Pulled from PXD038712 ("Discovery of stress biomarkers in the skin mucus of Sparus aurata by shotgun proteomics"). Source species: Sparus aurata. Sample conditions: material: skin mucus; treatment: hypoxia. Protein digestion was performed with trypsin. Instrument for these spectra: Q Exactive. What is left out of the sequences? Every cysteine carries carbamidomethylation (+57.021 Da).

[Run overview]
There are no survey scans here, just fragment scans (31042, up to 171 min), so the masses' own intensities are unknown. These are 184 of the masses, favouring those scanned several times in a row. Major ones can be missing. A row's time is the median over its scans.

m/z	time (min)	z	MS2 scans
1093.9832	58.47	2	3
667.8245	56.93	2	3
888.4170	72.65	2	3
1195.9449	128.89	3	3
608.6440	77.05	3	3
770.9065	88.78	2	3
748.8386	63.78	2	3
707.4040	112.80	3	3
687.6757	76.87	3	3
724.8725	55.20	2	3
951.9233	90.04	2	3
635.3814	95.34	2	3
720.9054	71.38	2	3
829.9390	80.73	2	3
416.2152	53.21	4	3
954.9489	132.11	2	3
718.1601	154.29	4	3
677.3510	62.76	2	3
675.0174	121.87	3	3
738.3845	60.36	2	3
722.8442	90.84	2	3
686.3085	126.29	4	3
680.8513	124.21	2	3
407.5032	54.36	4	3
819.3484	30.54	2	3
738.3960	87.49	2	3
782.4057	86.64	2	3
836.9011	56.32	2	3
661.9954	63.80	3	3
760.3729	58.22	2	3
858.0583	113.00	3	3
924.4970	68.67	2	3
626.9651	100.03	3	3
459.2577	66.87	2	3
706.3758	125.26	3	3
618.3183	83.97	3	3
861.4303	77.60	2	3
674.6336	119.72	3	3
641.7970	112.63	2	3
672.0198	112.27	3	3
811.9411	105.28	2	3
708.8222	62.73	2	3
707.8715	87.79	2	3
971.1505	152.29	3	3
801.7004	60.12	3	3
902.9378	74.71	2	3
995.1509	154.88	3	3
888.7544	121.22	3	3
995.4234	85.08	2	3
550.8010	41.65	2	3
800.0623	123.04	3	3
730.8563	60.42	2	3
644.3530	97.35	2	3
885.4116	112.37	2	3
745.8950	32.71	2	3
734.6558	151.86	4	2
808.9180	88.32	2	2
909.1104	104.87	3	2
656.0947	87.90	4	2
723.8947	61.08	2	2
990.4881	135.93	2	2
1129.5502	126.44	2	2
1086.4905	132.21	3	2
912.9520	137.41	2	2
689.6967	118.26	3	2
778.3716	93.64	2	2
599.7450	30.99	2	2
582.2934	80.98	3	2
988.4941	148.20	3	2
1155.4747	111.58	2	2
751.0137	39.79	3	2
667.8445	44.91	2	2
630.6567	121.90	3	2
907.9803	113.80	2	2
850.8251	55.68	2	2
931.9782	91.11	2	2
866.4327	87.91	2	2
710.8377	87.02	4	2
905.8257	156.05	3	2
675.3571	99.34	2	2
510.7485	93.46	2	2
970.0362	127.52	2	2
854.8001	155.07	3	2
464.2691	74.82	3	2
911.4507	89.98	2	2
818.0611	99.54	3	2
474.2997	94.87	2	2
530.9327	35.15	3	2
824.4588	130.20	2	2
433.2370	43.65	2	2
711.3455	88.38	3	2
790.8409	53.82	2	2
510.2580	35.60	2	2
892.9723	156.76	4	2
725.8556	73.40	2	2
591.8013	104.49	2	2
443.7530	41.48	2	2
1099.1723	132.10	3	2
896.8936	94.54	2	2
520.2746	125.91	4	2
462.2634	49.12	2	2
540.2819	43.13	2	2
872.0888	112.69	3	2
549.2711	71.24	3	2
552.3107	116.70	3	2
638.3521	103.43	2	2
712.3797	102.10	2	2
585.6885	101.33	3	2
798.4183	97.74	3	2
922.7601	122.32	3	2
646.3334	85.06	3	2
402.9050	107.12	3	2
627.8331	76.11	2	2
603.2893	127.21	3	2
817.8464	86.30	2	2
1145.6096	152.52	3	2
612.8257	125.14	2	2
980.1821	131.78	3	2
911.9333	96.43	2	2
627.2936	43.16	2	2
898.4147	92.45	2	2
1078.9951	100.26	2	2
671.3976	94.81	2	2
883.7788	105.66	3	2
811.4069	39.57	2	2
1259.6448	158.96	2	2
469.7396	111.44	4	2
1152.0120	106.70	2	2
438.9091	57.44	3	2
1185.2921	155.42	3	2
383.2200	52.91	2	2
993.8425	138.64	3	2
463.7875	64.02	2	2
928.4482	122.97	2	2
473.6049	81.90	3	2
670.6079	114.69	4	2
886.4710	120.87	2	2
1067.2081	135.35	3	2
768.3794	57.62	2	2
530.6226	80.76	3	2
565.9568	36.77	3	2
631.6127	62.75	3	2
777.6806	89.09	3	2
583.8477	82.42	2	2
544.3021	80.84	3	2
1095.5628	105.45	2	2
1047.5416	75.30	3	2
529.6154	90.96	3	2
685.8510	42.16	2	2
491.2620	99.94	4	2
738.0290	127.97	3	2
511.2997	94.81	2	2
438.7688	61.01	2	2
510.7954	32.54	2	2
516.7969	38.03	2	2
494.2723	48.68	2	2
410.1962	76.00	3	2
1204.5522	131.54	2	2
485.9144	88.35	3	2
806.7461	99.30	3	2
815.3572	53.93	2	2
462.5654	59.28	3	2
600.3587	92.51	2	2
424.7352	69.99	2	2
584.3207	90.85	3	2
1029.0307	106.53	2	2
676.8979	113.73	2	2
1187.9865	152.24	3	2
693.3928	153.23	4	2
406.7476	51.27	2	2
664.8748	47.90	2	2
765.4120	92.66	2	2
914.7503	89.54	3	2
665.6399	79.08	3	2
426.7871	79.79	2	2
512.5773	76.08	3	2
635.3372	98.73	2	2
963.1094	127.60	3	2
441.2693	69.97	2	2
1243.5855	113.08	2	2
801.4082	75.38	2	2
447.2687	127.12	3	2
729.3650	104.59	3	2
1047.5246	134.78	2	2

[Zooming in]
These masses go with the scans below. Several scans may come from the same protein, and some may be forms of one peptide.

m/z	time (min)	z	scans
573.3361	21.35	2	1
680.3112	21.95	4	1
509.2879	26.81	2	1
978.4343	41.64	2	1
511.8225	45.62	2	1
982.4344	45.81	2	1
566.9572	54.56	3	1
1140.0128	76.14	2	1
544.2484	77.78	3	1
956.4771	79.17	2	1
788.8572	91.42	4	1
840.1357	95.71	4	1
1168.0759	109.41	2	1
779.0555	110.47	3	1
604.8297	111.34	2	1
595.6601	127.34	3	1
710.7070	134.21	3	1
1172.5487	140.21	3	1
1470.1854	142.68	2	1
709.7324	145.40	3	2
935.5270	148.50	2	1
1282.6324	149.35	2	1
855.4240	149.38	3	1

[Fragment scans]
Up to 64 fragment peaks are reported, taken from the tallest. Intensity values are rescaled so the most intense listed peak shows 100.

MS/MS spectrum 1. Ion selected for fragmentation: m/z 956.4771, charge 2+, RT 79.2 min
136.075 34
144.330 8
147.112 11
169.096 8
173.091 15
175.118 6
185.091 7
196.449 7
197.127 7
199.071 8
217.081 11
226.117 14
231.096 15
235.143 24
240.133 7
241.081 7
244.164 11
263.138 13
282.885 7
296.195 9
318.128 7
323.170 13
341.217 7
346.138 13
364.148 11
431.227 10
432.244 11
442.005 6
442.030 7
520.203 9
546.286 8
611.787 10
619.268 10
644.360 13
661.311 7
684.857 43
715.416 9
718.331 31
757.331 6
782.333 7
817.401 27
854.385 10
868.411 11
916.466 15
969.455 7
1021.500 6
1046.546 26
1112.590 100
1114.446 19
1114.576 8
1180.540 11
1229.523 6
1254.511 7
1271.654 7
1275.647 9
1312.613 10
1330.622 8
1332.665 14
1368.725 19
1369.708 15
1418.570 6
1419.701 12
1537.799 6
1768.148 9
Hits: {"VYTESGYPVVVGDNDAVK": "90%"}
Source protein: Poly [ADP-ribose] polymerase (LOC115590463, A0A671W2U7)
Fragment matches: 147.112 = y1 | 432.244 = y4 | 546.286 = y5 | 661.311 = y6 | 718.331 = y7 | 817.401 = y8 | 916.466 = y9 | 1112.590 = y11 | 1275.647 = y12 | 1332.665 = y13 | 1419.701 = y14 | 263.138 = b2 | 619.268 = b6-H2O | 782.333 = b7-H2O | 235.143 = a2 | 296.195 = internal PVV | 318.128 = internal TES | 136.075 = immonium Y

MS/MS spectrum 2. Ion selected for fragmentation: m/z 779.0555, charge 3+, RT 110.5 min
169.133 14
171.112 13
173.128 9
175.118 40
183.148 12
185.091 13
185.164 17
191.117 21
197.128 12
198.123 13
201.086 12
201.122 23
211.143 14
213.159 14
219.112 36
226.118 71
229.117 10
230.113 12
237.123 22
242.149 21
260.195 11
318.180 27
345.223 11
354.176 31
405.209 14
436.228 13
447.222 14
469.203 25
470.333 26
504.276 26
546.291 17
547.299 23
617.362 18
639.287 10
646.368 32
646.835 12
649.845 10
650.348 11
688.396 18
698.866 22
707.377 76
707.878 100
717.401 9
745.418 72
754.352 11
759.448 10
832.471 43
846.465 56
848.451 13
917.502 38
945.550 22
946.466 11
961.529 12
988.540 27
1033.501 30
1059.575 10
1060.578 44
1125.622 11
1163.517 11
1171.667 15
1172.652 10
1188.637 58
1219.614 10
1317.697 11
Hits: {"AFVEVNEEGTEAAAATGAIVTER": "99%"}
Source protein: Serpin B6 (LOC115569722, A0A671Z2S3)
Fragment matches: 175.118 = y1 | 405.209 = y3 | 504.276 = y4 | 617.362 = y5 | 688.396 = y6 | 745.418 = y7 | 846.465 = y8 | 917.502 = y9 | 988.540 = y10 | 1059.575 = y11 | 219.112 = b2 | 318.180 = b3 | 447.222 = b4 | 546.291 = b5 | 191.117 = a2 | 230.113 = internal ATG | 242.149 = internal GAI

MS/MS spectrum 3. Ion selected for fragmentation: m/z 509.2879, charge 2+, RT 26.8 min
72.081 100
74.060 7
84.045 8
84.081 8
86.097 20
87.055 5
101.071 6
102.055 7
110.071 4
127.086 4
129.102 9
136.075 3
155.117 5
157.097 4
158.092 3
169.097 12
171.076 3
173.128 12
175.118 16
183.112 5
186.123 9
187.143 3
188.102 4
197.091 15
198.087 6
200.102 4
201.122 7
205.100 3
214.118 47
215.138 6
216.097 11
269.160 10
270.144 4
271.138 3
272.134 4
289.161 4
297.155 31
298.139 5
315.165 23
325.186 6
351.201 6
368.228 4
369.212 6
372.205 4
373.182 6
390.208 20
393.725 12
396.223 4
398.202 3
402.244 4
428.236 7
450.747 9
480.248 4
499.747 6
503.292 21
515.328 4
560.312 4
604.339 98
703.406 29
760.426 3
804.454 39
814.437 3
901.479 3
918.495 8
Hits: {"VNTVTITNR": "99%"}
Source protein: F5/8 type C domain-containing protein (A0A671TNG7)
Fragment matches: 175.118 = y1 | 289.161 = y2 | 390.208 = y3 | 503.292 = y4 | 604.339 = y5 | 703.406 = y6 | 804.454 = y7 | 918.495 = y8 | 214.118 = b2 | 315.165 = b3 | 158.092 = y1-NH3 | 272.134 = y2-NH3 | 373.182 = y3-NH3 | 393.725 = y7-H2O++ | 450.747 = y8-H2O++ | 197.091 = b2-NH3 | 297.155 = b3-H2O | 298.139 = b3-NH3 | 396.223 = b4-H2O | 186.123 = a2 | 173.128 = internal TV-CO | 183.112 = internal TV-H2O | 187.143 = internal TI-CO | 188.102 = internal NT-CO | 198.087 = internal NT-H2O | 201.122 = internal TV | 215.138 = internal TI | 216.097 = internal NT | 72.081 = immonium V | 74.060 = immonium T | 86.097 = immonium L/I | 87.055 = immonium N

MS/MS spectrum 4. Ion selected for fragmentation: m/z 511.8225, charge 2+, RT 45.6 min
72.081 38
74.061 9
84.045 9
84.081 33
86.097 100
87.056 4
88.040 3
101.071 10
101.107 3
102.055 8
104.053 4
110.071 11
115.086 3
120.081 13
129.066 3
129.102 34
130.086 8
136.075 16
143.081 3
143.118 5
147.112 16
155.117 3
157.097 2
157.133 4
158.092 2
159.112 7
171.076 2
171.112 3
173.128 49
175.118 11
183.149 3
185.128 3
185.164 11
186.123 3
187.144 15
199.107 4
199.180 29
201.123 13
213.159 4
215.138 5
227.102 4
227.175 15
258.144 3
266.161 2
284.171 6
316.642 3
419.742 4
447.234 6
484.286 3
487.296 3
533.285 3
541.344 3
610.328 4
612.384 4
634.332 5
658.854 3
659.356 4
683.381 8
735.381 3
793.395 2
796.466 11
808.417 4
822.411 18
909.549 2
Hits: {"ILLAQSLHK": "99%"}
Source protein: Exportin-2 (CSE1L, A0A671U0K0)
Fragment matches: 147.112 = y1 | 284.171 = y2 | 484.286 = y4 | 683.381 = y6 | 796.466 = y7 | 909.549 = y8 | 227.175 = b2 | 129.102 = y1-H2O | 130.086 = y1-NH3 | 266.161 = y2-H2O | 199.180 = a2 | 84.045 = immonium Q-NH3 | 84.081 = immonium K-NH3 | 86.097 = immonium L/I | 101.071 = immonium Q | 101.107 = immonium K | 110.071 = immonium H
Likely interfering peptide: SISTTMLNR [z=2] - 175.118 = y1 | 201.123 = b2 | 533.285 = y4 | 634.332 = y5 | 735.381 = y6 | 822.411 = y7

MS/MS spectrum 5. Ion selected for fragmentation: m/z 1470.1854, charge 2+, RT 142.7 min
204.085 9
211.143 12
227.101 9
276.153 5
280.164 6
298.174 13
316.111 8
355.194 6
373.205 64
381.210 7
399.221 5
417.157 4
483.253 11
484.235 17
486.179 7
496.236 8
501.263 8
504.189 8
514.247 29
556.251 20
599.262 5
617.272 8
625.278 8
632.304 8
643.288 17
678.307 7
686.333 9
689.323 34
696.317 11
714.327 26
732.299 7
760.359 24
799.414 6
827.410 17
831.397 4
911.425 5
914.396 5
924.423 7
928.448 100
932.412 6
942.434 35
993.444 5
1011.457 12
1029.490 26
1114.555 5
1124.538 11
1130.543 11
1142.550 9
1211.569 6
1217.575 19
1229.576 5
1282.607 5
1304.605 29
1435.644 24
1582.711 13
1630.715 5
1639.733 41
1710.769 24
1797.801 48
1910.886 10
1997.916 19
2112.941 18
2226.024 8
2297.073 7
Hits: {"PLSTDEALDSLSAGFMSSTTPAAGMQPEK": "90%"}
Source protein: Calpastatin (cast, A0A671UB59)
Fragment matches: 276.153 = y2 | 373.205 = y3 | 501.263 = y4 | 632.304 = y5 | 689.323 = y6 | 760.359 = y7 | 831.397 = y8 | 928.448 = y9 | 1029.490 = y10 | 1130.543 = y11 | 1217.575 = y12 | 1304.605 = y13 | 1435.644 = y14 | 1582.711 = y15 | 1639.733 = y16 | 1710.769 = y17 | 1797.801 = y18 | 1997.916 = y20 | 2112.941 = y21 | 2226.024 = y22 | 2297.073 = y23 | 211.143 = b2 | 298.174 = b3 | 399.221 = b4 | 514.247 = b5 | 643.288 = b6 | 714.327 = b7 | 827.410 = b8 | 942.434 = b9 | 1142.550 = b11 | 1229.576 = b12 | 355.194 = y3-H2O | 483.253 = y4-H2O | 484.235 = y4-NH3 | 911.425 = y9-NH3 | 280.164 = b3-H2O | 381.210 = b4-H2O | 496.236 = b5-H2O | 625.278 = b6-H2O | 696.317 = b7-H2O | 924.423 = b9-H2O | 1011.457 = b10-H2O | 1124.538 = b11-H2O | 1211.569 = b12-H2O | 1282.607 = b13-H2O | 686.333 = a7 | 799.414 = a8 | 1114.555 = a11 | 227.101 = internal PE | 316.111 = internal DEA | 417.157 = internal TDEA | 556.251 = internal PAAGMQ

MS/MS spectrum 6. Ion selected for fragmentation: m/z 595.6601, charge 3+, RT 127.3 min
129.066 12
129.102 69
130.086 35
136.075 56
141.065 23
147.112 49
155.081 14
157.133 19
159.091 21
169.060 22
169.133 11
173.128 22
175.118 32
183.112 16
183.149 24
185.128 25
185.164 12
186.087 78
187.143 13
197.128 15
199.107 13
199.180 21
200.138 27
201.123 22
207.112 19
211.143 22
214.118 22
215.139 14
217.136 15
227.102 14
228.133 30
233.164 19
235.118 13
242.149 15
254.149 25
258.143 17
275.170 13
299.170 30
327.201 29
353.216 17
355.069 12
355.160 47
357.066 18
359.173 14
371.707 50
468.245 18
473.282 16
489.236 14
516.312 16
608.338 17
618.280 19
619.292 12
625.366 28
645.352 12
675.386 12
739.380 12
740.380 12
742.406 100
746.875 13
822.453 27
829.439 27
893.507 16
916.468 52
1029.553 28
Hits: {"ANIVNLMLSSPEQIQK": "99%"}
Source protein: Exportin-2 (CSE1L, A0A671U0K0)
Fragment matches: 147.112 = y1 | 275.170 = y2 | 516.312 = y4 | 645.352 = y5 | 742.406 = y6 | 371.707 = y6++ | 829.439 = y7 | 916.468 = y8 | 1029.553 = y9 | 186.087 = b2 | 299.170 = b3 | 625.366 = b6 | 129.102 = y1-H2O | 130.086 = y1-NH3 | 258.143 = y2-NH3 | 169.060 = b2-NH3 | 608.338 = b6-NH3 | 739.380 = b7-NH3 | 327.201 = internal NIV | 355.160 = internal PEQ | 359.173 = internal NLM | 468.245 = internal PEQI

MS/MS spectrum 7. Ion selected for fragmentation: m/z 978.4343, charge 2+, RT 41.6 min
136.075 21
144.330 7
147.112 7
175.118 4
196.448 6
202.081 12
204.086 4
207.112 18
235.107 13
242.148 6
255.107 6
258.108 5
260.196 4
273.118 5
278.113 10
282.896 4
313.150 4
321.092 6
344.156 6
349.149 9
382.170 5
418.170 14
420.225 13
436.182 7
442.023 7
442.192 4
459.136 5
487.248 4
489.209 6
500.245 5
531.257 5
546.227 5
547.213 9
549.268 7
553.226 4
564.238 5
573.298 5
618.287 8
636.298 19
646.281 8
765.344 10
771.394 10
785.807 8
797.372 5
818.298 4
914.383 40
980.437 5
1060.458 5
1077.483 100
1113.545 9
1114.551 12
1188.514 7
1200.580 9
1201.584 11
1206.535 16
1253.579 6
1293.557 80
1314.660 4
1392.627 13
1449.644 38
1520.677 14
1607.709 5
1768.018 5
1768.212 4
Hits: {"AYNSAGVSEPSQESECIK": "99%"}
Source protein: Myosin light chain kinase, smooth muscle-like (LOC115571345, A0A671YL83)
Fragment matches: 147.112 = y1 | 260.196 = y2 | 420.225 = y3 | 549.268 = y4 | 636.298 = y5 | 765.344 = y6 | 980.437 = y8 | 1077.483 = y9 | 1206.535 = y10 | 1293.557 = y11 | 1392.627 = y12 | 1449.644 = y13 | 1520.677 = y14 | 1607.709 = y15 | 235.107 = b2 | 349.149 = b3 | 436.182 = b4 | 564.238 = b6 | 531.257 = y4-H2O | 618.287 = y5-H2O | 1060.458 = y9-NH3 | 1188.514 = y10-H2O | 418.170 = b4-H2O | 489.209 = b5-H2O | 546.227 = b6-H2O | 547.213 = b6-NH3 | 646.281 = b7-NH3 | 207.112 = a2 | 202.081 = internal NS | 255.107 = internal NSA-H2O | 258.108 = internal QE | 273.118 = internal NSA | 278.113 = internal YN | 313.150 = internal PSQ | 442.192 = internal EPSQ | 136.075 = immonium Y

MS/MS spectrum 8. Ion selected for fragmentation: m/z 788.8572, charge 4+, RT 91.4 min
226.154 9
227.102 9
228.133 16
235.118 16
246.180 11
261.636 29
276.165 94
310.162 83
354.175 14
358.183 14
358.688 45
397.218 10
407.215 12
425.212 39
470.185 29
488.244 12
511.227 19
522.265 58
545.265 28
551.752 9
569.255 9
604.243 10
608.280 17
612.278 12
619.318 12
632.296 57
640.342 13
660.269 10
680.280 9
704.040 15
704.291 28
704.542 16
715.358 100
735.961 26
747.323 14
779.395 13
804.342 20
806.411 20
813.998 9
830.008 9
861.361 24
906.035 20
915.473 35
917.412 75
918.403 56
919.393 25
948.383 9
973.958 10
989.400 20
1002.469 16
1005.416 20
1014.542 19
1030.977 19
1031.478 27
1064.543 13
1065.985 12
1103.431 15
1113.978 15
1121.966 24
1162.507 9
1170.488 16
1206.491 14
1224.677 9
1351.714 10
Hits: {"APAGGAPPPPPPGPPPPPMDLGGSSGGGDSGPDTR with a calcium ion in place of two protons (+37.947 Da) (unlocalised)": "85%"}
Source protein: Adenylyl cyclase-associated protein (CAP1, A0A671U7N5)
Fragment matches: 276.165 = y2 | 488.244 = y4 | 545.265 = y5 | 632.296 = y6 | 747.323 = y7 | 804.342 = y8 | 861.361 = y9 | 1005.416 = y11 | 1206.491 = y14 | 1121.966 = y24++ | 1170.488 = y25++ | 354.175 = b5 | 425.212 = b6 | 522.265 = b7 | 619.318 = b8 | 1064.543 = b13 | 397.218 = a6 | 228.133 = internal LGG

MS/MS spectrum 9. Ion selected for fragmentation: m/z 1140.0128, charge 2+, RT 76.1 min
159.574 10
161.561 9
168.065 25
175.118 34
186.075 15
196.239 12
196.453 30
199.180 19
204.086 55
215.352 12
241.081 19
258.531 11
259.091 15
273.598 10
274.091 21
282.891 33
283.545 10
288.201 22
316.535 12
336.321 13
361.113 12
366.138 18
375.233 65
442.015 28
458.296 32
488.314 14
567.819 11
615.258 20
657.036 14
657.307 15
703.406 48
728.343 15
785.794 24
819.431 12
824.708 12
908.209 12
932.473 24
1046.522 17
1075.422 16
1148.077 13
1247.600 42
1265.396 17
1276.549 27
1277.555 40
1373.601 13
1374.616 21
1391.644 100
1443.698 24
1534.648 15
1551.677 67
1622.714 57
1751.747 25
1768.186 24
Hits: {"LIGDEEACGSSNNNDNTLSLR": "99%"}
Source protein: Si:dkey-256h2.1 (A0A671WRH1)
Fragment matches: 175.118 = y1 | 288.201 = y2 | 375.233 = y3 | 488.314 = y4 | 703.406 = y6 | 932.473 = y8 | 1046.522 = y9 | 1247.600 = y11 | 1391.644 = y13 | 1551.677 = y14 | 1622.714 = y15 | 1751.747 = y16 | 657.307 = b6 | 728.343 = b7 | 1374.616 = y13-NH3 | 1534.648 = y14-NH3 | 199.180 = a2 | 241.081 = internal EE-H2O | 259.091 = internal EE | 361.113 = internal EAC

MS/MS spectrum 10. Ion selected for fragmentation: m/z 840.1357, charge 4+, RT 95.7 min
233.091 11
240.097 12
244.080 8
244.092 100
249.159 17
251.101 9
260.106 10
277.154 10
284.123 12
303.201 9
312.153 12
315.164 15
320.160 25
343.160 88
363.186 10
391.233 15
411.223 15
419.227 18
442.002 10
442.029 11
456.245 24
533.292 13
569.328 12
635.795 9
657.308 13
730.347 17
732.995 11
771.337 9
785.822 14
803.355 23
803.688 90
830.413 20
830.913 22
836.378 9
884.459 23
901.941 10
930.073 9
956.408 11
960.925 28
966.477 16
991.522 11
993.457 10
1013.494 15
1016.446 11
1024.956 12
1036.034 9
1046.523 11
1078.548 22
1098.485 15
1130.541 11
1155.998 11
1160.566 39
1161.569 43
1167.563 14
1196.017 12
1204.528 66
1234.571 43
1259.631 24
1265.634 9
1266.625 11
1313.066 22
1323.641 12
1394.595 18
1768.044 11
Hits: {"NEVILYSEPDFQGECHYIDRNQDAVSEK isolated at M+2": "90%"}
Source protein: Uncharacterized LOC115578787 (LOC115578787, A0A671VS94)
Fragment matches: 363.186 = y3 | 533.292 = y5 | 1046.523 = y9 | 960.925 = y16++ | 1024.956 = y17++ | 1098.485 = y18++ | 1155.998 = y19++ | 1204.528 = y20++ | 803.355 = y20+++ | 244.092 = b2 | 343.160 = b3 | 456.245 = b4 | 569.328 = b5 | 1016.446 = y17-NH3++ | 1196.017 = y20-NH3++ | 315.164 = a3 | 233.091 = internal YS-H2O | 249.159 = internal LY-CO | 251.101 = internal YS | 277.154 = internal LY | 803.688 = y20+++ iso1

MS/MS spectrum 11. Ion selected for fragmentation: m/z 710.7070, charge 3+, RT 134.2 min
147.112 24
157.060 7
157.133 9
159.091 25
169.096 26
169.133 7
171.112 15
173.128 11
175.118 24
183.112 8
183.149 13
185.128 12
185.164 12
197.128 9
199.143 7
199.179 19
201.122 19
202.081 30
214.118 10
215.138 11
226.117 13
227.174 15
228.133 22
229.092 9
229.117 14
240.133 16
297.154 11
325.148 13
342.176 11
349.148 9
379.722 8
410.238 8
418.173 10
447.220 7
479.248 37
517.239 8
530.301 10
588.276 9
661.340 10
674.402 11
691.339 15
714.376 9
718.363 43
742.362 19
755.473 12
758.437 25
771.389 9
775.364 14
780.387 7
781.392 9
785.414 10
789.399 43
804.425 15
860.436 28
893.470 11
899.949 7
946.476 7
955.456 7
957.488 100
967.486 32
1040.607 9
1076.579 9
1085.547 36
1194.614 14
Hits: {"SNFSVAILNVGAPAAGMNAAVR": "90%"}
Source protein: ATP-dependent 6-phosphofructokinase (PFKL, A0A671Z490)
Fragment matches: 175.118 = y1 | 530.301 = y5 | 661.340 = y6 | 718.363 = y7 | 789.399 = y8 | 860.436 = y9 | 957.488 = y10 | 479.248 = y10++ | 1085.547 = y12 | 202.081 = b2 | 349.148 = b3 | 418.173 = b4-H2O | 517.239 = b5-H2O | 588.276 = b6-H2O | 226.117 = internal GAP | 228.133 = internal VGA | 240.133 = internal APA | 297.154 = internal GAPA | 342.176 = internal NVGA

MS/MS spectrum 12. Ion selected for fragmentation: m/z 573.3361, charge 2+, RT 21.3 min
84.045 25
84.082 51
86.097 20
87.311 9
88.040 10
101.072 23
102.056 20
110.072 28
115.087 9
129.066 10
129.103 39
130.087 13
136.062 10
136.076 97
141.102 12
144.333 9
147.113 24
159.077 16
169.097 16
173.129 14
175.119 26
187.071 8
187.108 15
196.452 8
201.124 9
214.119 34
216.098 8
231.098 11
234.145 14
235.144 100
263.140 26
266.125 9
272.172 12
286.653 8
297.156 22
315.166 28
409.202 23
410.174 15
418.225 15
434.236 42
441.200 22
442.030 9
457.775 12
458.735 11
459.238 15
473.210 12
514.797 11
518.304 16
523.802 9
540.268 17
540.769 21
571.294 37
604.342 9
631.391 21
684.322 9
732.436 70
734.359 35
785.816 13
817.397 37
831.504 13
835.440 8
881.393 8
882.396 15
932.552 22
Against scan 3, this peptide measures about 128.10 Da heavier. The peaks in common include that scan's b2 and b3. Shifted by that mass: scan 3's y3 to 518.304 (y4 here), y4 to 631.391 (y5 here), y5 to 732.436 (y6 here), y6 to 831.504 (y7 here), y7 to 932.552 (y8 here).
Hits: {"VNTVTITNRK": "99%"}
Source protein: F5/8 type C domain-containing protein (A0A671TNG7)
Fragment matches: 147.113 = y1 | 518.304 = y4 | 631.391 = y5 | 732.436 = y6 | 831.504 = y7 | 932.552 = y8 | 523.802 = y9++ | 214.119 = b2 | 315.166 = b3 | 129.103 = y1-H2O | 130.087 = y1-NH3 | 457.775 = y8-H2O++ | 514.797 = y9-H2O++ | 297.156 = b3-H2O | 84.082 = immonium K-NH3 | 86.097 = immonium L/I
Likely interfering peptide: YVM[Oxidation]YHGTTR [z=2] - 175.119 = y1 | 263.140 = b2 | 410.174 = b3 | 434.236 = y4 | 571.294 = y5 | 734.359 = y6 | 881.393 = y7

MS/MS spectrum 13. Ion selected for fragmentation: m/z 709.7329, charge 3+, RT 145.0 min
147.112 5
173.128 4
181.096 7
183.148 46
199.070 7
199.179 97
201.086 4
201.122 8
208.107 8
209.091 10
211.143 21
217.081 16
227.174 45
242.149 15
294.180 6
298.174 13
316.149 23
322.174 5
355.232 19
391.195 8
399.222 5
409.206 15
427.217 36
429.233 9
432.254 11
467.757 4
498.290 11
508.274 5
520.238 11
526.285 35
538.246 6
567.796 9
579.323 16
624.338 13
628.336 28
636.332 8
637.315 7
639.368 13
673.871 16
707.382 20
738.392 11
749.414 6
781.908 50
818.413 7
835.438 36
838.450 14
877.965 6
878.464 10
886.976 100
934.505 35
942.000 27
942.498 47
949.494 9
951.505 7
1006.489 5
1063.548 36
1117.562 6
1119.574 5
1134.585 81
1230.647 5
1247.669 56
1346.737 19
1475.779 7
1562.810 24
Hits: {"LLQPISEVIAEVQQFREK": "99%"}
Source protein: Adenylyl cyclase-associated protein (CAP1, A0A671U7N5)
Fragment matches: 147.112 = y1 | 432.254 = y3 | 579.323 = y4 | 707.382 = y5 | 835.438 = y6 | 934.505 = y7 | 467.757 = y7++ | 1063.548 = y8 | 1134.585 = y9 | 567.796 = y9++ | 1247.669 = y10 | 624.338 = y10++ | 1346.737 = y11 | 673.871 = y11++ | 1475.779 = y12 | 738.392 = y12++ | 1562.810 = y13 | 781.908 = y13++ | 838.450 = y14++ | 886.976 = y15++ | 227.174 = b2 | 355.232 = b3 | 818.413 = y6-NH3 | 1117.562 = y9-NH3 | 1230.647 = y10-NH3 | 877.965 = y15-H2O++ | 878.464 = y15-NH3++ | 942.000 = y16-H2O++ | 942.498 = y16-NH3++ | 199.179 = a2 | 173.128 = internal IS-CO | 183.148 = internal PI-CO | 199.070 = internal SE-H2O | 201.086 = internal AE | 201.122 = internal IS | 211.143 = internal PI | 217.081 = internal SE | 242.149 = internal LQ | 298.174 = internal PIS | 316.149 = internal SEV | 427.217 = internal PISE | 429.233 = internal ISEV | 526.285 = internal PISEV | 639.368 = internal PISEVI

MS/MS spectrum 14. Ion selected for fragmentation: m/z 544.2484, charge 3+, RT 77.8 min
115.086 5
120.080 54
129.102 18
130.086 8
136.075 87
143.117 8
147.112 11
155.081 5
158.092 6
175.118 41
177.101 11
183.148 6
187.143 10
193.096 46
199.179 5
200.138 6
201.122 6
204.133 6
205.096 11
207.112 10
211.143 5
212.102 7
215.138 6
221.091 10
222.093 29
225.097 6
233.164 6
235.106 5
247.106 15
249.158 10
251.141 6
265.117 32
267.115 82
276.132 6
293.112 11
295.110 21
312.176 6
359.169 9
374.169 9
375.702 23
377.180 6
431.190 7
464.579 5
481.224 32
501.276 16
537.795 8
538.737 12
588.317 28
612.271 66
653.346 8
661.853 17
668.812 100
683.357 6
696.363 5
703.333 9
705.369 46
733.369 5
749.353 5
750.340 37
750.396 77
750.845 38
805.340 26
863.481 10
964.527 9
Hits: {"MYIFDRPGMCGQR": "99%"}
Source protein: Uncharacterized LOC115578787 (LOC115578787, A0A671VS94)
Fragment matches: 175.118 = y1 | 805.340 = y7 | 481.224 = y8++ | 538.737 = y9++ | 612.271 = y10++ | 668.812 = y11++ | 750.340 = y12++ | 295.110 = b2 | 158.092 = y1-NH3 | 267.115 = a2 | 155.081 = internal PG | 120.080 = immonium F | 136.075 = immonium Y | 750.845 = y12++ iso1
Likely interfering peptide: EYVGFATLPNQVHR [z=3] - 293.112 = b2 | 312.176 = y2 | 653.346 = y5 | 750.396 = y6 | 863.481 = y7 | 964.527 = y8

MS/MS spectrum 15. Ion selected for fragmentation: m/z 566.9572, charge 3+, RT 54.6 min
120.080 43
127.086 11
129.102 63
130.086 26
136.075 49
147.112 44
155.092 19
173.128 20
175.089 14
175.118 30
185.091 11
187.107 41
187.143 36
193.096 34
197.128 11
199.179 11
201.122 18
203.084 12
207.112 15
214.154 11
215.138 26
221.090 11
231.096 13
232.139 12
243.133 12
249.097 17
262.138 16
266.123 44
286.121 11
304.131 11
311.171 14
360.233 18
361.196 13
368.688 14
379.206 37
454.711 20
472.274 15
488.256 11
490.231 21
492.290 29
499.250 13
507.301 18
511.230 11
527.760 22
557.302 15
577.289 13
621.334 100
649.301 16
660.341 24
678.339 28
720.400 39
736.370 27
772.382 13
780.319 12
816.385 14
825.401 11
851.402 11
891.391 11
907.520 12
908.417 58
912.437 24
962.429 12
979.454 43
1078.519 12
Hits: {"HQIIEVAGDDNFGRK": "99%"}
Source protein: Rho GTPase activating protein 1 (ARHGAP1, A0A671YF48)
Fragment matches: 147.112 = y1 | 360.233 = y3 | 507.301 = y4 | 736.370 = y6 | 368.688 = y6++ | 851.402 = y7 | 908.417 = y8 | 454.711 = y8++ | 979.454 = y9 | 490.231 = y9++ | 266.123 = b2 | 379.206 = b3 | 492.290 = b4 | 621.334 = b5 | 311.171 = b5++ | 720.400 = b6 | 1078.519 = b10 | 129.102 = y1-H2O | 130.086 = y1-NH3 | 891.391 = y8-NH3 | 962.429 = y9-NH3 | 249.097 = b2-NH3 | 361.196 = b3-H2O | 215.138 = internal IE-CO | 243.133 = internal IE | 120.080 = immonium F

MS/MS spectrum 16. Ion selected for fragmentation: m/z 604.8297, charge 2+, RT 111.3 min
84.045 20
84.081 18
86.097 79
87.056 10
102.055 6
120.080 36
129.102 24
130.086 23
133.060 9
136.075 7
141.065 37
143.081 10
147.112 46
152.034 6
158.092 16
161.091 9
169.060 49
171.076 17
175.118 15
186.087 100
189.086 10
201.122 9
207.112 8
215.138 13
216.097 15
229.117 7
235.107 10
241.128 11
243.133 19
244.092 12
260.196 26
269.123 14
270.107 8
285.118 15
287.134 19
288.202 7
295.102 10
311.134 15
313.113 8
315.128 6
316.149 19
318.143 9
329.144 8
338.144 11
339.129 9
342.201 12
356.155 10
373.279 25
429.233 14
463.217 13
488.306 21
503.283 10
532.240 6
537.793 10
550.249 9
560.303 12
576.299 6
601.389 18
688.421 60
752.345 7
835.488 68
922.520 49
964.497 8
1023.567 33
Hits: {"ANTSFSLDLLK": "99%"}
Source protein: Serpin B6 (LOC115569722, A0A671Z2S3)
Fragment matches: 147.112 = y1 | 260.196 = y2 | 373.279 = y3 | 488.306 = y4 | 601.389 = y5 | 688.421 = y6 | 835.488 = y7 | 922.520 = y8 | 1023.567 = y9 | 186.087 = b2 | 287.134 = b3 | 129.102 = y1-H2O | 130.086 = y1-NH3 | 503.283 = y9-H2O++ | 560.303 = y10-H2O++ | 169.060 = b2-NH3 | 269.123 = b3-H2O | 270.107 = b3-NH3 | 356.155 = b4-H2O | 158.092 = a2 | 161.091 = internal TS-CO | 171.076 = internal TS-H2O | 189.086 = internal TS | 201.122 = internal SL | 207.112 = internal SF-CO | 216.097 = internal NT | 229.117 = internal LD | 235.107 = internal SF | 316.149 = internal SLD | 342.201 = internal LDL | 429.233 = internal SLDL | 463.217 = internal FSLD | 84.081 = immonium K-NH3 | 86.097 = immonium L/I | 87.056 = immonium N | 120.080 = immonium F

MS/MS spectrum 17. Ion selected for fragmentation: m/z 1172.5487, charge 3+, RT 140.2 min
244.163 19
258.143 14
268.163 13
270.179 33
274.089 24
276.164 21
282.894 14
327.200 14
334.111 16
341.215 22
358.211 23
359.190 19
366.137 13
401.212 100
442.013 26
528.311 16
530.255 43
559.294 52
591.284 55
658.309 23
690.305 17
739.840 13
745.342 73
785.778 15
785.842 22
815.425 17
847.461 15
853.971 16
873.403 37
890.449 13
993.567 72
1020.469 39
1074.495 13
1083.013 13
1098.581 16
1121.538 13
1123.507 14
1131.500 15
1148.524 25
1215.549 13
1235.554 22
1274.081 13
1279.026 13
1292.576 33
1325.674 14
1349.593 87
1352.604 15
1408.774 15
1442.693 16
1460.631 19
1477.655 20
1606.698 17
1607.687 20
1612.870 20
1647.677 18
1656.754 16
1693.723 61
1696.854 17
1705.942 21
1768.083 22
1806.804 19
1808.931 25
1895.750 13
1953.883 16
Hits: {"SFSSEGIMGVQQTPLFISEQGGSQFQSQEPER": "99%"}
Source protein: Uncharacterized LOC115578787 (LOC115578787, A0A671VS94)
Fragment matches: 401.212 = y3 | 530.255 = y4 | 658.309 = y5 | 745.342 = y6 | 873.403 = y7 | 1020.469 = y8 | 1148.524 = y9 | 1235.554 = y10 | 1292.576 = y11 | 1349.593 = y12 | 1477.655 = y13 | 1606.698 = y14 | 1693.723 = y15 | 1806.804 = y16 | 1953.883 = y17 | 1123.507 = b11 | 1352.604 = b13 | 1131.500 = y9-NH3 | 1460.631 = y13-NH3 | 690.305 = b7-H2O | 358.211 = internal PLF

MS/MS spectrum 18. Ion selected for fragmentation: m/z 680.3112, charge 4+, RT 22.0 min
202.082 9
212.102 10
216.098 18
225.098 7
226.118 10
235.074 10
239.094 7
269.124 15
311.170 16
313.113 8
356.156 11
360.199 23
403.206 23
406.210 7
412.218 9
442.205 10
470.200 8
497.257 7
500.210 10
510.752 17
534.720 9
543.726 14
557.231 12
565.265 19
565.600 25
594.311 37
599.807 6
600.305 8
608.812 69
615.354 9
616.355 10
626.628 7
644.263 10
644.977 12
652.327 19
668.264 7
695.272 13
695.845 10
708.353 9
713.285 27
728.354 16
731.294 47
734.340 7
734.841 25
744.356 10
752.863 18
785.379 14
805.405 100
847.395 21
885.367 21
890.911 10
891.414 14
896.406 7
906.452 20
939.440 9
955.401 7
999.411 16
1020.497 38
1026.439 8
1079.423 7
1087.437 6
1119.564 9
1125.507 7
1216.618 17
Hits: {"SGSTHSSSPGNSQNSSPVNTPNPHGQR": "99%"}
Source protein: RNA binding motif protein 7 (rbm7, A0A671V2D2)
Fragment matches: 360.199 = y3 | 497.257 = y4 | 594.311 = y5 | 708.353 = y6 | 805.405 = y7 | 403.206 = y7++ | 906.452 = y8 | 1020.497 = y9 | 510.752 = y9++ | 1119.564 = y10 | 1216.618 = y11 | 608.812 = y11++ | 406.210 = y11+++ | 652.327 = y12++ | 695.845 = y13++ | 752.863 = y14++ | 470.200 = b5 | 557.231 = b6 | 644.263 = b7 | 731.294 = b8 | 885.367 = b10 | 999.411 = b11 | 500.210 = b11++ | 543.726 = b12++ | 599.807 = y11-H2O++ | 600.305 = y11-NH3++ | 744.356 = y14-NH3++ | 713.285 = b8-H2O | 534.720 = b12-H2O++ | 442.205 = a5 | 202.082 = internal NS | 212.102 = internal PN | 216.098 = internal SQ | 225.098 = internal HS | 269.124 = internal PGN | 311.170 = internal PVN | 356.156 = internal SPGN | 412.218 = internal PVNT

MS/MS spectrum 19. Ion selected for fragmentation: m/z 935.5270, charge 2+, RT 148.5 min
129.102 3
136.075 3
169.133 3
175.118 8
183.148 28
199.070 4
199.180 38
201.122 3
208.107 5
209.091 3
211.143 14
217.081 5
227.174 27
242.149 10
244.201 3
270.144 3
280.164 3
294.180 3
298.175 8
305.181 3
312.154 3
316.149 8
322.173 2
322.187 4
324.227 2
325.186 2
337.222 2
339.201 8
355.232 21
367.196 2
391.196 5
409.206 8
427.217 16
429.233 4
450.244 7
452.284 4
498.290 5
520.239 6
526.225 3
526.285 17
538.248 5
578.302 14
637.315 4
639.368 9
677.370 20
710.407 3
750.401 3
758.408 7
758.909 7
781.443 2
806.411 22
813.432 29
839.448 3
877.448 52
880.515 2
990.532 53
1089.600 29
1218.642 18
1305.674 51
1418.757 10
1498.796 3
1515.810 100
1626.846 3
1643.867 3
Against scan 13, the neutral mass is about 257.14 Da lighter. Shared peaks include that scan's b2 and b3. Moved by the same mass: scan 13's y3 to 175.118 (y1 here), y4 to 322.187 (y2 here), y5 to 450.244 (y3 here), y6 to 578.302 (y4 here), y7 to 677.370 (y5 here).
Hits: {"LLQPISEVIAEVQQFR": "99%"}
Source protein: Adenylyl cyclase-associated protein (CAP1, A0A671U7N5)
Fragment matches: 175.118 = y1 | 322.187 = y2 | 450.244 = y3 | 578.302 = y4 | 677.370 = y5 | 806.411 = y6 | 877.448 = y7 | 990.532 = y8 | 1089.600 = y9 | 1218.642 = y10 | 1305.674 = y11 | 1418.757 = y12 | 1515.810 = y13 | 758.408 = y13++ | 1643.867 = y14 | 227.174 = b2 | 355.232 = b3 | 452.284 = b4 | 781.443 = b7 | 880.515 = b8 | 1498.796 = y13-NH3 | 1626.846 = y14-NH3 | 813.432 = y14-H2O++ | 337.222 = b3-H2O | 199.180 = a2 | 183.148 = internal PI-CO | 199.070 = internal SE-H2O | 201.122 = internal IS | 211.143 = internal PI | 217.081 = internal SE | 242.149 = internal LQ | 280.164 = internal PIS-H2O | 298.175 = internal PIS | 316.149 = internal SEV | 339.201 = internal LQP | 427.217 = internal PISE | 429.233 = internal ISEV | 526.285 = internal PISEV | 639.368 = internal PISEVI | 758.909 = y13++ iso1

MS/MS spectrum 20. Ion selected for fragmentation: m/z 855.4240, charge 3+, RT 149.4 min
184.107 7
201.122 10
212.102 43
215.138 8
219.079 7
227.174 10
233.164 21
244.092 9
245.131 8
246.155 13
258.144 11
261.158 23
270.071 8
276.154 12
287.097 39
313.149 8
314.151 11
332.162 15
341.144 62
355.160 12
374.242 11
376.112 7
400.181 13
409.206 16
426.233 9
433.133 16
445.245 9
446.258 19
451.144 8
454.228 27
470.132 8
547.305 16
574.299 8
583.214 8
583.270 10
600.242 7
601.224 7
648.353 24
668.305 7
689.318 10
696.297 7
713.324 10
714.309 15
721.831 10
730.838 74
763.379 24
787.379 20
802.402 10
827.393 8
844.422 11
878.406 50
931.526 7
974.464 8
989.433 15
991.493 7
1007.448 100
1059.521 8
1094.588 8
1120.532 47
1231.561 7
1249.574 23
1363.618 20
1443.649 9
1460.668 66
Hits: {"GNDLSMLIFLPNEIEDDTTGLEK": "90%"}
Source protein: Serpin B6 (LOC115569722, A0A671Z2S3)
Fragment matches: 276.154 = y2 | 446.258 = y4 | 547.305 = y5 | 648.353 = y6 | 763.379 = y7 | 878.406 = y8 | 1007.448 = y9 | 1120.532 = y10 | 1249.574 = y11 | 1363.618 = y12 | 1460.668 = y13 | 730.838 = y13++ | 787.379 = y14++ | 287.097 = b3 | 400.181 = b4 | 844.422 = b8 | 991.493 = b9 | 258.144 = y2-H2O | 989.433 = y9-H2O | 1231.561 = y11-H2O | 1443.649 = y13-NH3 | 721.831 = y13-H2O++ | 270.071 = b3-NH3 | 600.242 = b6-H2O | 601.224 = b6-NH3 | 713.324 = b7-H2O | 714.309 = b7-NH3 | 827.393 = b8-NH3 | 974.464 = b9-NH3 | 184.107 = internal PN-CO | 201.122 = internal LS | 212.102 = internal PN | 219.079 = internal SM | 227.174 = internal LI | 233.164 = internal IF-CO | 244.092 = internal NE | 245.131 = internal ML | 261.158 = internal IF | 314.151 = internal LSM-H2O | 332.162 = internal LSM | 341.144 = internal PNE | 374.242 = internal LIF | 445.245 = internal LSML | 454.228 = internal LPNE | 583.270 = internal PNEIE

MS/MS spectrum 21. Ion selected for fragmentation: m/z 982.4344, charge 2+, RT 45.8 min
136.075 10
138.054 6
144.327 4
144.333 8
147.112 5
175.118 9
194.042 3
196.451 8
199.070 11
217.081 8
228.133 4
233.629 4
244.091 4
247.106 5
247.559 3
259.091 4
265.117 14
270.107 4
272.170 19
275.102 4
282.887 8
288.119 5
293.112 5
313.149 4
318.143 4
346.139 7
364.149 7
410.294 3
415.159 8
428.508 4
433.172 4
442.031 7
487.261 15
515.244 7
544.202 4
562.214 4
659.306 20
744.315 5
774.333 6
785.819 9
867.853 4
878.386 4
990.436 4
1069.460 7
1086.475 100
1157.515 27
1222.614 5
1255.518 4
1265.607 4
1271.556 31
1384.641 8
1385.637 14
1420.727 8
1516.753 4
Hits: {"EYASELNAPSQDGDSQPR": "99%"}
Source protein: RNA binding motif protein 25 (RBM25, A0A671YLF9)
Fragment matches: 175.118 = y1 | 272.170 = y2 | 487.261 = y4 | 659.306 = y6 | 774.333 = y7 | 1086.475 = y10 | 1157.515 = y11 | 1271.556 = y12 | 1384.641 = y13 | 293.112 = b2 | 364.149 = b3 | 878.386 = b8 | 275.102 = b2-H2O | 346.139 = b3-H2O | 433.172 = b4-H2O | 562.214 = b5-H2O | 265.117 = a2 | 199.070 = internal SE-H2O | 217.081 = internal SE | 228.133 = internal LN | 244.091 = internal QD | 270.107 = internal ASE-H2O | 288.119 = internal ASE | 313.149 = internal PSQ | 136.075 = immonium Y

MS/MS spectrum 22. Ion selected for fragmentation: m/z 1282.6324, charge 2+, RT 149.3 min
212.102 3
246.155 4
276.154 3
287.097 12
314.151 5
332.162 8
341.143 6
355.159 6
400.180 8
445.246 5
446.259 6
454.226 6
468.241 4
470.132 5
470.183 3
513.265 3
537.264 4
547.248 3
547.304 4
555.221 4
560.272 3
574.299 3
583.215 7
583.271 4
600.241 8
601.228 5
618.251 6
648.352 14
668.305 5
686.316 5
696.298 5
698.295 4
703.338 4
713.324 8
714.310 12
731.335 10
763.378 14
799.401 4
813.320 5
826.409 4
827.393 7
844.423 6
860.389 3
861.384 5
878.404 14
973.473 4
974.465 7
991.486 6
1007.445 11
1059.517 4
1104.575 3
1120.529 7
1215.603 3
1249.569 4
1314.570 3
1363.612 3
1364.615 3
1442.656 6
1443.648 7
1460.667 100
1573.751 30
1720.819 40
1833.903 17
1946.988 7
Same neutral mass as scan 20, in a different charge state and at about the same time. Shared peaks include that scan's y6, y7, y8, y9, y10, y11, y12 and y13.
Hits: {"GNDLSMLIFLPNEIEDDTTGLEK": "90%"}
Source protein: Serpin B6 (LOC115569722, A0A671Z2S3)
Fragment matches: 276.154 = y2 | 446.259 = y4 | 547.304 = y5 | 648.352 = y6 | 763.378 = y7 | 878.404 = y8 | 1007.445 = y9 | 1120.529 = y10 | 1249.569 = y11 | 1363.612 = y12 | 1460.667 = y13 | 1573.751 = y14 | 1720.819 = y15 | 1833.903 = y16 | 1946.988 = y17 | 287.097 = b3 | 400.180 = b4 | 618.251 = b6 | 731.335 = b7 | 844.423 = b8 | 991.486 = b9 | 1104.575 = b10 | 860.389 = y8-H2O | 861.384 = y8-NH3 | 1442.656 = y13-H2O | 1443.648 = y13-NH3 | 470.183 = b5-NH3 | 600.241 = b6-H2O | 601.228 = b6-NH3 | 713.324 = b7-H2O | 714.310 = b7-NH3 | 826.409 = b8-H2O | 827.393 = b8-NH3 | 973.473 = b9-H2O | 974.465 = b9-NH3 | 703.338 = a7 | 212.102 = internal PN | 314.151 = internal LSM-H2O | 332.162 = internal LSM | 341.143 = internal PNE | 445.246 = internal LSML | 454.226 = internal LPNE | 583.271 = internal PNEIE | 698.295 = internal PNEIED | 1364.615 = y12 iso1

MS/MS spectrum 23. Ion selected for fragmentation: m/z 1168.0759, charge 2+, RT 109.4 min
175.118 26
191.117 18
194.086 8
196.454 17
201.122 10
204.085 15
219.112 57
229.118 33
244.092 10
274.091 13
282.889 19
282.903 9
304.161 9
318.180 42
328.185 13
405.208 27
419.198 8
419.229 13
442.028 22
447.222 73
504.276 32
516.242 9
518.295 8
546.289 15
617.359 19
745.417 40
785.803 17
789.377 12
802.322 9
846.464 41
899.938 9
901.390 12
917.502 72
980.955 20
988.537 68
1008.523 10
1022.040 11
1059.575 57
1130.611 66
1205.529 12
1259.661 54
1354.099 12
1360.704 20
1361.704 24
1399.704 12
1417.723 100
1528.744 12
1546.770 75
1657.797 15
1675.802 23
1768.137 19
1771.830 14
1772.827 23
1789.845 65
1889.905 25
Same neutral mass as scan 2, at another charge. Recurring here: that scan's y3, y4, y5, y7, y8, y9, y10 and y11.
Hits: {"AFVEVNEEGTEAAAATGAIVTER": "99%"}
Source protein: Serpin B6 (LOC115569722, A0A671Z2S3)
Fragment matches: 175.118 = y1 | 304.161 = y2 | 405.208 = y3 | 504.276 = y4 | 617.359 = y5 | 745.417 = y7 | 846.464 = y8 | 917.502 = y9 | 988.537 = y10 | 1059.575 = y11 | 1130.611 = y12 | 1259.661 = y13 | 1360.704 = y14 | 1417.723 = y15 | 1546.770 = y16 | 1675.802 = y17 | 1789.845 = y18 | 219.112 = b2 | 318.180 = b3 | 447.222 = b4 | 546.289 = b5 | 789.377 = b7 | 1205.529 = b11 | 1399.704 = y15-H2O | 1528.744 = y16-H2O | 1657.797 = y17-H2O | 1771.830 = y18-H2O | 1772.827 = y18-NH3 | 901.390 = b8-NH3 | 191.117 = a2 | 419.229 = a4 | 518.295 = a5 | 201.122 = internal VT | 229.118 = internal VE | 244.092 = internal NE | 328.185 = internal VEV | 1361.704 = y14 iso1

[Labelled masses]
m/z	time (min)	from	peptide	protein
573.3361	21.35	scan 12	VNTVTITNRK	F5/8 type C domain-containing protein (A0A671TNG7)
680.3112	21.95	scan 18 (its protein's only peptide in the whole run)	SGSTHSSSPGNSQNSSPVNTPNPHGQR	rbm7 (rests on one peptide)
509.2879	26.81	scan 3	VNTVTITNR	F5/8 type C domain-containing protein (A0A671TNG7)
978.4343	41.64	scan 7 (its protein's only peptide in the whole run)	AYNSAGVSEPSQESECIK	Myosin light chain kinase, smooth muscle-like (A0A671YL83) (rests on one peptide)
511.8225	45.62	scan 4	ILLAQSLHK	CSE1L
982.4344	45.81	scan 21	EYASELNAPSQDGDSQPR	RBM25
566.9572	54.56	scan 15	HQIIEVAGDDNFGRK	ARHGAP1
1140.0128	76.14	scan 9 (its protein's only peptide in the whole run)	LIGDEEACGSSNNNDNTLSLR	Si:dkey-256h2.1 (A0A671WRH1) (rests on one peptide)
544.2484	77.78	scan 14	MYIFDRPGMCGQR	Uncharacterized LOC115578787 (A0A671VS94)
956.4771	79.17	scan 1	VYTESGYPVVVGDNDAVK	Poly [ADP-ribose] polymerase (A0A671W2U7)
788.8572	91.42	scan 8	APAGGAPPPPPPGPPPPPMDLGGSSGGGDSGPDTR, carrying a calcium ion in place of two protons (+37.947 Da) at an undetermined site	CAP1
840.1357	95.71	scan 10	NEVILYSEPDFQGECHYIDRNQDAVSEK isolated at M+2	Uncharacterized LOC115578787 (A0A671VS94)
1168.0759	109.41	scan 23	AFVEVNEEGTEAAAATGAIVTER	Serpin B6 (A0A671Z2S3)
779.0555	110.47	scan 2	AFVEVNEEGTEAAAATGAIVTER	Serpin B6 (A0A671Z2S3)
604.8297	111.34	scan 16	ANTSFSLDLLK	Serpin B6 (A0A671Z2S3)
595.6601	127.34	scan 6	ANIVNLMLSSPEQIQK	CSE1L
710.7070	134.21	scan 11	SNFSVAILNVGAPAAGMNAAVR	PFKL
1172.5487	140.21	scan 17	SFSSEGIMGVQQTPLFISEQGGSQFQSQEPER	Uncharacterized LOC115578787 (A0A671VS94)
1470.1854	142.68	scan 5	PLSTDEALDSLSAGFMSSTTPAAGMQPEK	cast
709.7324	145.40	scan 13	LLQPISEVIAEVQQFREK	CAP1
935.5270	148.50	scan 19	LLQPISEVIAEVQQFR	CAP1
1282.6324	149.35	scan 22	GNDLSMLIFLPNEIEDDTTGLEK	Serpin B6 (A0A671Z2S3)
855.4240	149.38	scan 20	GNDLSMLIFLPNEIEDDTTGLEK	Serpin B6 (A0A671Z2S3)

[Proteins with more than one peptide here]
- Scans 2, 16, 20, 22 and 23: 3 peptides of Serpin B6 (LOC115569722, A0A671Z2S3). These scans cover residues 10-20, 289-311 and 388-410 of its 446 residues.
- Scans 3 and 12: 2 peptides of F5/8 type C domain-containing protein (A0A671TNG7). These scans cover residues 229-238 of its 323 residues.
- Scans 4 and 6: 2 peptides of Exportin-2 (CSE1L, A0A671U0K0). These scans cover residues 112-127 and 944-952 of its 989 residues.
- Scans 8, 13 and 19: 3 peptides of Adenylyl cyclase-associated protein (CAP1, A0A671U7N5). These scans cover residues 104-121 and 223-257 of its 477 residues.
- Scans 10, 14 and 17: 3 peptides of Uncharacterized LOC115578787 (LOC115578787, A0A671VS94). These scans cover residues 1708-1739, 1769-1781 and 2181-2208 of its 2486 residues.